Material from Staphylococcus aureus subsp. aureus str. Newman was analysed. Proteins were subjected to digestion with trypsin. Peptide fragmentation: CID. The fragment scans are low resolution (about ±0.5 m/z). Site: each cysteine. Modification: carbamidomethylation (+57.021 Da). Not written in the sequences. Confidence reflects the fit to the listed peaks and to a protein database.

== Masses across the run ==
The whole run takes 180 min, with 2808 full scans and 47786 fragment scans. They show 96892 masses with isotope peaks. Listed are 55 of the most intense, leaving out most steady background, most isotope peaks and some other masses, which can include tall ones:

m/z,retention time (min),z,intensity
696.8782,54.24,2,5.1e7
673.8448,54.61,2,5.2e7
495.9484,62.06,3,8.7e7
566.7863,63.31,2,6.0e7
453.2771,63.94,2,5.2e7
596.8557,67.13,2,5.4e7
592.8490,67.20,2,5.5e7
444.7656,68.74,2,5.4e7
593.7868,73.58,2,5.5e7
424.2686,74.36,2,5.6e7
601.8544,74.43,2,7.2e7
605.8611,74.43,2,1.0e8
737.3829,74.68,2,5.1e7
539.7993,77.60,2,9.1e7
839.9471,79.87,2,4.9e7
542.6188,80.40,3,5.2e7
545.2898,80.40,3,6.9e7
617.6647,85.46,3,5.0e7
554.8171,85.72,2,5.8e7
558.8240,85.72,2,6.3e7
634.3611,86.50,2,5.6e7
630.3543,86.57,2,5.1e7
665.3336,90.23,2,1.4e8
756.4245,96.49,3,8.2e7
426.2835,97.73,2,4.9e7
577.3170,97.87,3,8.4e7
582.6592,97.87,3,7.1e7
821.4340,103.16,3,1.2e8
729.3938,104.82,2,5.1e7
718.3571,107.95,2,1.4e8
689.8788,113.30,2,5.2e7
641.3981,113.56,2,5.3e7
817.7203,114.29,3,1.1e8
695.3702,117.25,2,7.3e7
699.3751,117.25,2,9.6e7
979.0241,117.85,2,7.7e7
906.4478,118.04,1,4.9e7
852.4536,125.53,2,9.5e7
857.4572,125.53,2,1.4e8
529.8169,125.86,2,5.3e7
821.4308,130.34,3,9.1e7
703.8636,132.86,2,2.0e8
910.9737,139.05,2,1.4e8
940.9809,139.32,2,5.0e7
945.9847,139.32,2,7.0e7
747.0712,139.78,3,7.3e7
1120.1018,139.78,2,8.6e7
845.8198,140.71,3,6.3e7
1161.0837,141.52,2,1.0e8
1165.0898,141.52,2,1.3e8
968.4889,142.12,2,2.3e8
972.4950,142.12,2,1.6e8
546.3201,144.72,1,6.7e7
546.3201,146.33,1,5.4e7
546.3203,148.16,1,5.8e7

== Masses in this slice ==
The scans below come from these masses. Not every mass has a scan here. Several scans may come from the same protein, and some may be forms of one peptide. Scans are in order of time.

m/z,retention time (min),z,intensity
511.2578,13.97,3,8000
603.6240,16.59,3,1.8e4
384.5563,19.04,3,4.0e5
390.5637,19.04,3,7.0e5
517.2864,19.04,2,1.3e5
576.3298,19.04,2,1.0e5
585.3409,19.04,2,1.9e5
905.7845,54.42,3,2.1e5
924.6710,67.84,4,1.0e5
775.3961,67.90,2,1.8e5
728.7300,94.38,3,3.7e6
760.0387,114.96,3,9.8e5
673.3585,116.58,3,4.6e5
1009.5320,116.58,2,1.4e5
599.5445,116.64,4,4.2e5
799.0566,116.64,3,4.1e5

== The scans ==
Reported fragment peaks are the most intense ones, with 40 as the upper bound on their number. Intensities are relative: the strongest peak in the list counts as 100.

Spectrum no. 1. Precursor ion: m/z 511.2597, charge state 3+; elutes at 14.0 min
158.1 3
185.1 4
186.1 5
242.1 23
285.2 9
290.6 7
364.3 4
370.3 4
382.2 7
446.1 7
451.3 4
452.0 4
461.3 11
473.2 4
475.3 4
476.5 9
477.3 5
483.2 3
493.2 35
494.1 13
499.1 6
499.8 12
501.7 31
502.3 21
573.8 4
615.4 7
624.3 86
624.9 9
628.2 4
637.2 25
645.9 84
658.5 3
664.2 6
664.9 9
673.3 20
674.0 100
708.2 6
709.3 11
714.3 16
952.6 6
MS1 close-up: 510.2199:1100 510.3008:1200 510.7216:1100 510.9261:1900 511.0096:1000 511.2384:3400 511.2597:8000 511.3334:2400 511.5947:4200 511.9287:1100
Sequence: NAVTEDK(+8.01)ADSK(+8.01)DSK(+8.01)
Probability correct: 99%
Alternatives: none found
Source protein: Uncharacterized protein SAV0385 (SAV0385, P60854)
What each peak is: {"158.1": "a2", "186.1": "b2", "242.1": "y2", "285.2": "b3", "452.0": "y8²⁺", "475.3": "y4-H2O", "476.5": "b9²⁺ or y4-NH3", "493.2": "y4", "494.1": "y4 iso1", "573.8": "y10²⁺", "615.4": "y11-H2O²⁺", "624.3": "y11²⁺", "637.2": "b12-H2O²⁺ or b12-NH3²⁺", "645.9": "b12²⁺", "664.9": "y12-H2O²⁺", "674.0": "y12²⁺", "709.3": "y13²⁺", "952.6": "b9"}

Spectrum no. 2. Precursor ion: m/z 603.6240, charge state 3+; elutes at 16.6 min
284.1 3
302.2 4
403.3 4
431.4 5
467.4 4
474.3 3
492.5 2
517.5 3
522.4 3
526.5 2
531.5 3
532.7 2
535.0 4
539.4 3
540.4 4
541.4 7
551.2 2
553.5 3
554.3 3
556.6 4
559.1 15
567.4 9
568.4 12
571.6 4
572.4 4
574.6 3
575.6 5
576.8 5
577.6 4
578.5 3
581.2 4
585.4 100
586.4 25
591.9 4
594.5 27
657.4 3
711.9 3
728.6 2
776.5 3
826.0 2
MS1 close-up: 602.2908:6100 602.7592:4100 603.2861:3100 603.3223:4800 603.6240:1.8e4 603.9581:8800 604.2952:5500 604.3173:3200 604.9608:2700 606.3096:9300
Sequence: ASVEQSK(+8.01)NDNAAETSNK(+8.01)
Probability correct: 65%
Alternatives: none found
Source protein: a variant or close relative of Uncharacterized protein SAV0385 (SAV0385, P60854), if the peptide is right
What each peak is: {"541.4": "b10²⁺", "585.4": "b6-NH3", "657.4": "y6", "711.9": "y13²⁺", "776.5": "y14²⁺", "826.0": "y15²⁺"}

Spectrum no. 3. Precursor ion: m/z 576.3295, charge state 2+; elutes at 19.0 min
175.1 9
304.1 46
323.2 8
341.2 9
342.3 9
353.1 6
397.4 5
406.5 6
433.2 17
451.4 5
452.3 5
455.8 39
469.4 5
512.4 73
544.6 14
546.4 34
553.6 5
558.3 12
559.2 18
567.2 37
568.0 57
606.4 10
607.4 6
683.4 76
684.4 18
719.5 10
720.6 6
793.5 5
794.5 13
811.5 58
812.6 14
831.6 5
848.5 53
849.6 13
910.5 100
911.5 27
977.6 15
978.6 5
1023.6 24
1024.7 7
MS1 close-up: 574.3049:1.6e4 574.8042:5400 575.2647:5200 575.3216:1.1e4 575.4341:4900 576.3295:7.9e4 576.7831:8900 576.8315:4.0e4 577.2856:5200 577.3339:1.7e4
Sequence: KIVQHLEER
Probability correct: 99%
Alternatives: none found
Source protein: Uncharacterized protein SAV0385 (SAV0385, P60854)
What each peak is: {"175.1": "y1", "304.1": "y2", "323.2": "b3-H2O", "341.2": "b3", "397.4": "y6-H2O²⁺", "406.5": "y6²⁺", "433.2": "y3", "451.4": "b4-H2O", "455.8": "y7²⁺", "469.4": "b4", "512.4": "y8²⁺", "546.4": "y4", "567.2": "parent-H2O²⁺", "606.4": "b5", "607.4": "b5 iso1", "683.4": "y5", "684.4": "y5 iso1", "719.5": "b6", "720.6": "b6 iso1", "793.5": "y6-H2O", "794.5": "y6-NH3", "811.5": "y6", "812.6": "y6 iso1", "831.6": "b7-NH3", "848.5": "b7", "849.6": "b7 iso1", "910.5": "y7", "911.5": "y7 iso1", "977.6": "b8", "978.6": "b8 iso1", "1023.6": "y8", "1024.7": "y8 iso1"}

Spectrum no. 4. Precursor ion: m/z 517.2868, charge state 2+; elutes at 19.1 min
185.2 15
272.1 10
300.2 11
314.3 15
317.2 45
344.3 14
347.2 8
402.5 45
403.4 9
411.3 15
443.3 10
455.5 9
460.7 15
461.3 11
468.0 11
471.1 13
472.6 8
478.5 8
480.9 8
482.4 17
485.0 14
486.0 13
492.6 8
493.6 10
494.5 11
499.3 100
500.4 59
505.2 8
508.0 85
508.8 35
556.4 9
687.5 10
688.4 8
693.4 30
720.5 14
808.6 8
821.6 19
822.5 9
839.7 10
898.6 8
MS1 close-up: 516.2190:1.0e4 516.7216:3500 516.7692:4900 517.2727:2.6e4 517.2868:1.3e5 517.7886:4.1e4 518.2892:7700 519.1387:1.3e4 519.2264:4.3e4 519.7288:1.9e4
Sequence: IVQHLEER(+10.01)
Probability correct: 99%
Alternatives: none found
Source protein: Uncharacterized protein SAV0385 (SAV0385, P60854)
What each peak is: {"185.2": "y1 or a2", "314.3": "y2", "347.2": "y5²⁺", "402.5": "y6-H2O²⁺", "411.3": "y6²⁺", "443.3": "y3", "461.3": "b4-NH3", "478.5": "b4", "508.0": "parent-H2O²⁺", "556.4": "y4", "693.4": "y5", "720.5": "b6"}

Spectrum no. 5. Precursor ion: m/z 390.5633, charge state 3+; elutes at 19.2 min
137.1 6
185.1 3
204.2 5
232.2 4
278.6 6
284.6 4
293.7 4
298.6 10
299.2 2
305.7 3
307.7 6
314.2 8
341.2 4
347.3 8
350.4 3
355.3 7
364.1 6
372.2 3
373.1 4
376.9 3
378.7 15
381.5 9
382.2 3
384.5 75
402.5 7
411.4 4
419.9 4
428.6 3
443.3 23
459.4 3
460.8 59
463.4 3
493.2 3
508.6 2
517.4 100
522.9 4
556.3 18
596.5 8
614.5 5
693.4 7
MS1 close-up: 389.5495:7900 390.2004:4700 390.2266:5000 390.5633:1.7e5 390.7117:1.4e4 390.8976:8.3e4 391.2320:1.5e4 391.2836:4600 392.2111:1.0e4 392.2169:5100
Compared with scan 4, this peptide measures about 136.11 Da heavier. Shared peaks include that scan's y2, y3, y4, y5, y5²⁺ and y6²⁺. Moved by the same mass: that scan's b4 to 614.5 (b5 here).
Sequence: K(+8.01)IVQHLEER(+10.01)
Probability correct: 99%
Alternatives: none found
Source protein: Uncharacterized protein SAV0385 (SAV0385, P60854)
What each peak is: {"185.1": "y1", "298.6": "b5-H2O²⁺", "314.2": "y2", "347.3": "y5²⁺", "384.5": "parent-H2O³⁺", "411.4": "y6²⁺", "443.3": "y3", "459.4": "b4-H2O", "460.8": "y7²⁺", "517.4": "y8²⁺", "556.3": "y4", "614.5": "b5", "693.4": "y5"}

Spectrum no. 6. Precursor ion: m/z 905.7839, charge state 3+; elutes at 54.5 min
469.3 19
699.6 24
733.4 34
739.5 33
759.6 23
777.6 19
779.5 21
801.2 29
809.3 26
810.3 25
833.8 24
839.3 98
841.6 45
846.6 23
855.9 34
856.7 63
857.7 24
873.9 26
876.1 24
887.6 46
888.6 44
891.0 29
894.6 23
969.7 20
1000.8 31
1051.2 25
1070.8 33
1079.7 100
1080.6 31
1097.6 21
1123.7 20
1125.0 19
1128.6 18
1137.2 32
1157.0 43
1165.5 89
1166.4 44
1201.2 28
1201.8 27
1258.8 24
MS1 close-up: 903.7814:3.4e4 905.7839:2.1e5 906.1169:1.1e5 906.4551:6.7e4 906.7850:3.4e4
Sequence: AENAGDGTATK(+8.01)VDK(+8.01)EDQISATEAIEK(+8.01)
Probability correct: 99%
Alternatives: none found
Source protein: Uncharacterized protein SAV0385 (SAV0385, P60854)
What each peak is: {"739.5": "y13²⁺", "777.6": "y22³⁺", "801.2": "y23³⁺ or b16-H2O²⁺", "839.3": "y24³⁺", "846.6": "y15²⁺", "856.7": "y8", "857.7": "y8 iso1", "873.9": "b17²⁺", "969.7": "y9", "1000.8": "y18²⁺", "1051.2": "y19²⁺ or b21-H2O²⁺", "1079.7": "y20²⁺", "1097.6": "y10", "1123.7": "b12", "1125.0": "b22²⁺", "1137.2": "y21²⁺", "1165.5": "y22²⁺", "1201.2": "y23²⁺"}

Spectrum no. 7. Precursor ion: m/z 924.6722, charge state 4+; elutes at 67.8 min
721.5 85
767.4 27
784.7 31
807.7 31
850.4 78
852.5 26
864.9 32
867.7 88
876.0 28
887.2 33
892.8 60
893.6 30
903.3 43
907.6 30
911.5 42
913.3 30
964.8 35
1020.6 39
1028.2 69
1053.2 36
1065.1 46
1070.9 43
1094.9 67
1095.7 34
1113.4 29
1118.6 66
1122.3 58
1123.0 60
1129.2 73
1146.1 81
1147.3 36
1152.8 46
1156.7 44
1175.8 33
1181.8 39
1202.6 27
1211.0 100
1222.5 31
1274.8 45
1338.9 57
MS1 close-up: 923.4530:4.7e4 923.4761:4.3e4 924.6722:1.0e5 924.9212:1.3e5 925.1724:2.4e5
Sequence: NDNAAETSNK(+8.01)EATVDAEAQHDAEQQVAEAHAEASK(+8.01)
Probability correct: 99%
Alternatives: none found
Source protein: a variant or close relative of Uncharacterized protein SAV0385 (SAV0385, P60854)
What each peak is: {"721.5": "y7", "850.4": "y8", "876.0": "b17-H2O²⁺ or y25-H2O³⁺", "964.8": "y18²⁺", "1020.6": "y10", "1053.2": "b20²⁺", "1094.9": "y31³⁺", "1113.4": "y21-H2O²⁺ or y21-NH3²⁺", "1122.3": "y21²⁺", "1146.1": "b22²⁺", "1222.5": "y23²⁺", "1274.8": "b24²⁺", "1338.9": "b25²⁺"}

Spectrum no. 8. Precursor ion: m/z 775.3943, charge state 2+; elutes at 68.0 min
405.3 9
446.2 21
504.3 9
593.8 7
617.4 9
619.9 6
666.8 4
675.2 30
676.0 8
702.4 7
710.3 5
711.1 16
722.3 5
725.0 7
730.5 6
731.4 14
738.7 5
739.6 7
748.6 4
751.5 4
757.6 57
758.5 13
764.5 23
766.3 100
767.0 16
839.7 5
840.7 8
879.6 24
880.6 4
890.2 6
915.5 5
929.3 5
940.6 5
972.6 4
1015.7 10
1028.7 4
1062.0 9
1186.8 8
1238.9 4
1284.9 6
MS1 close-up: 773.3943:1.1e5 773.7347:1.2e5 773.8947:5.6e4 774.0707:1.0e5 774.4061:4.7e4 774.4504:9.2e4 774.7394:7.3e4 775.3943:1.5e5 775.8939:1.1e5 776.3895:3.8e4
Sequence: EAYGNK(+8.01)DFIVGYR(+10.01)
Probability correct: 99%
Alternatives: none found
Source protein: NADH-dependent flavin oxidoreductase (NWMN_0826, A0A0H3KBS1)
What each peak is: {"405.3": "y3", "504.3": "y4", "617.4": "y5", "711.1": "y12²⁺", "764.5": "y6", "766.3": "parent-H2O²⁺", "879.6": "y7", "880.6": "y7 iso1", "915.5": "b8-H2O", "1015.7": "y8", "1028.7": "b9-H2O", "1186.8": "y10"}

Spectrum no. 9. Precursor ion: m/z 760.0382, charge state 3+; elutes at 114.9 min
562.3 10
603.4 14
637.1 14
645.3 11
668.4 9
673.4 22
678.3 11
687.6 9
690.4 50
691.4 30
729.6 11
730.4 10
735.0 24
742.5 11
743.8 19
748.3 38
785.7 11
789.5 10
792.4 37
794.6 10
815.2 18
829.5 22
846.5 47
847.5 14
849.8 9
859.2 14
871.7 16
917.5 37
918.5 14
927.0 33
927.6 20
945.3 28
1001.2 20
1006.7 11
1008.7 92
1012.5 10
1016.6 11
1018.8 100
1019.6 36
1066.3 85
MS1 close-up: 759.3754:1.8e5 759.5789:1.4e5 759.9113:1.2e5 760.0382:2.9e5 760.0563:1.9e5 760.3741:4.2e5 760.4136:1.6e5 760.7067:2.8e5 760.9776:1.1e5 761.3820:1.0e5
Sequence: FYHVPDGITIETLTEK(+8.01)YDE
Probability correct: 85%
Alternatives: none found
Source protein: Uncharacterized protein (NWMN_1200, A0A0H3K8B5)
What each peak is: {"562.3": "y4", "637.1": "b11²⁺", "687.6": "b12²⁺", "735.0": "b13-H2O²⁺", "743.8": "b13²⁺", "792.4": "y6", "794.6": "b14²⁺", "859.2": "b15²⁺", "927.0": "b16²⁺", "1006.7": "y8", "1008.7": "b17²⁺", "1066.3": "b18²⁺ or y18²⁺"}

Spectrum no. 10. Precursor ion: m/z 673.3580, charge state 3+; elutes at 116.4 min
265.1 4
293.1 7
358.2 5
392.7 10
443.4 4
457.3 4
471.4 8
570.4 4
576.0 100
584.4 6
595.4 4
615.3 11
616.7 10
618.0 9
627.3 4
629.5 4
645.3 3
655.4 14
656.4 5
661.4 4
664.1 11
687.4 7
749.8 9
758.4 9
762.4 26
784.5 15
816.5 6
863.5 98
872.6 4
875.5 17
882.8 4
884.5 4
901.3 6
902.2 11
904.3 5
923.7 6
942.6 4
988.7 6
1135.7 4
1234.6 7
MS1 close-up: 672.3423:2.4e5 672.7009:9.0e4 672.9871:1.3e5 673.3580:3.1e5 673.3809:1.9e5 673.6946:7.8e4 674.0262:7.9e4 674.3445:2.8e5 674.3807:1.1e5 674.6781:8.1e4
Sequence: YEPLFDKVELPNGVELR
Probability correct: 90%
Alternatives: none found
Source protein: NADH-dependent flavin oxidoreductase (NWMN_0826, A0A0H3KBS1)
What each peak is: {"265.1": "a2", "293.1": "b2", "392.7": "y7²⁺", "576.0": "y15³⁺", "618.0": "b10²⁺", "627.3": "y11²⁺", "687.4": "y6", "749.8": "y13-H2O²⁺ or y13-NH3²⁺", "758.4": "y13²⁺", "784.5": "y7", "863.5": "y15²⁺", "875.5": "b7-H2O", "1234.6": "b10"}

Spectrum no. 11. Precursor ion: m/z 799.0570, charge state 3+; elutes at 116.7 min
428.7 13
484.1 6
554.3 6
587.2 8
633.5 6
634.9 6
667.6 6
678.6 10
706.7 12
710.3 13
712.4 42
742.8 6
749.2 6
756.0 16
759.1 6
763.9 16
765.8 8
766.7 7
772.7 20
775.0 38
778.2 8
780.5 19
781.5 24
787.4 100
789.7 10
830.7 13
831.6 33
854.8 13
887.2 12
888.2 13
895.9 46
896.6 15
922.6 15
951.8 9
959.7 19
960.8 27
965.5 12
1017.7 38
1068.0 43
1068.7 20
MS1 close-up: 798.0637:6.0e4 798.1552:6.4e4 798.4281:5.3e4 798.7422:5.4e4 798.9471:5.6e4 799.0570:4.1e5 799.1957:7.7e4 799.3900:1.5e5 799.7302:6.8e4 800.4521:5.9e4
Sequence: EMTNEEIEQAIK(+8.01)DFGEATR(+10.01)R(+10.01)
Probability correct: 99%
Alternatives: none found
Source protein: NADH-dependent flavin oxidoreductase (NWMN_0826, A0A0H3KBS1)
What each peak is: {"428.7": "y7²⁺", "554.3": "y9²⁺", "587.2": "b5-H2O", "710.3": "y12²⁺", "775.0": "y13²⁺", "831.6": "y14²⁺", "895.9": "y15²⁺", "960.8": "y16²⁺", "1017.7": "y17²⁺", "1068.0": "y18²⁺"}

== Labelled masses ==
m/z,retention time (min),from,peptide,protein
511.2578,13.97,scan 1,NAVTEDK(+8.01)ADSK(+8.01)DSK(+8.01),SAV0385
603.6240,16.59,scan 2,ASVEQSK(+8.01)NDNAAETSNK(+8.01) (uncertain),"a variant or close relative of SAV0385, if the peptide is right"
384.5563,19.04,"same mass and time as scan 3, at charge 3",KIVQHLEER,SAV0385
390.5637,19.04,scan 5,K(+8.01)IVQHLEER(+10.01),SAV0385
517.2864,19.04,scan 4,IVQHLEER(+10.01),SAV0385
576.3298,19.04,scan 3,KIVQHLEER,SAV0385
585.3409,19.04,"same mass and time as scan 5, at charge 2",K(+8.01)IVQHLEER(+10.01),SAV0385
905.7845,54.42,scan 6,AENAGDGTATK(+8.01)VDK(+8.01)EDQISATEAIEK(+8.01),SAV0385
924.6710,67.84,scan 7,NDNAAETSNK(+8.01)EATVDAEAQHDAEQQVAEAHAEASK(+8.01),a variant or close relative of SAV0385
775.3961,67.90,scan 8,EAYGNK(+8.01)DFIVGYR(+10.01),NADH-dependent flavin oxidoreductase (A0A0H3KBS1)
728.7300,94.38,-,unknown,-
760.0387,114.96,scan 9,FYHVPDGITIETLTEK(+8.01)YDE,Uncharacterized protein (A0A0H3K8B5)
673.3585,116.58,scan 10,YEPLFDKVELPNGVELR,NADH-dependent flavin oxidoreductase (A0A0H3KBS1)
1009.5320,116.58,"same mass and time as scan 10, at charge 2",YEPLFDKVELPNGVELR,NADH-dependent flavin oxidoreductase (A0A0H3KBS1)
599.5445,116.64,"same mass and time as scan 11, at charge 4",EMTNEEIEQAIK(+8.01)DFGEATR(+10.01)R(+10.01),NADH-dependent flavin oxidoreductase (A0A0H3KBS1)
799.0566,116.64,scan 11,EMTNEEIEQAIK(+8.01)DFGEATR(+10.01)R(+10.01),NADH-dependent flavin oxidoreductase (A0A0H3KBS1)

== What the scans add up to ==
- Scans 1, 3, 4, 5, 6 and 7: 5 peptides of Uncharacterized protein SAV0385 (SAV0385, P60854) or of its close relatives. Scan 2 may belong here too.
- Scans 8, 10 and 11: 3 peptides of NADH-dependent flavin oxidoreductase (NWMN_0826, A0A0H3KBS1). These scans cover residues 5-21, 143-162 and 215-227 of its 375 residues.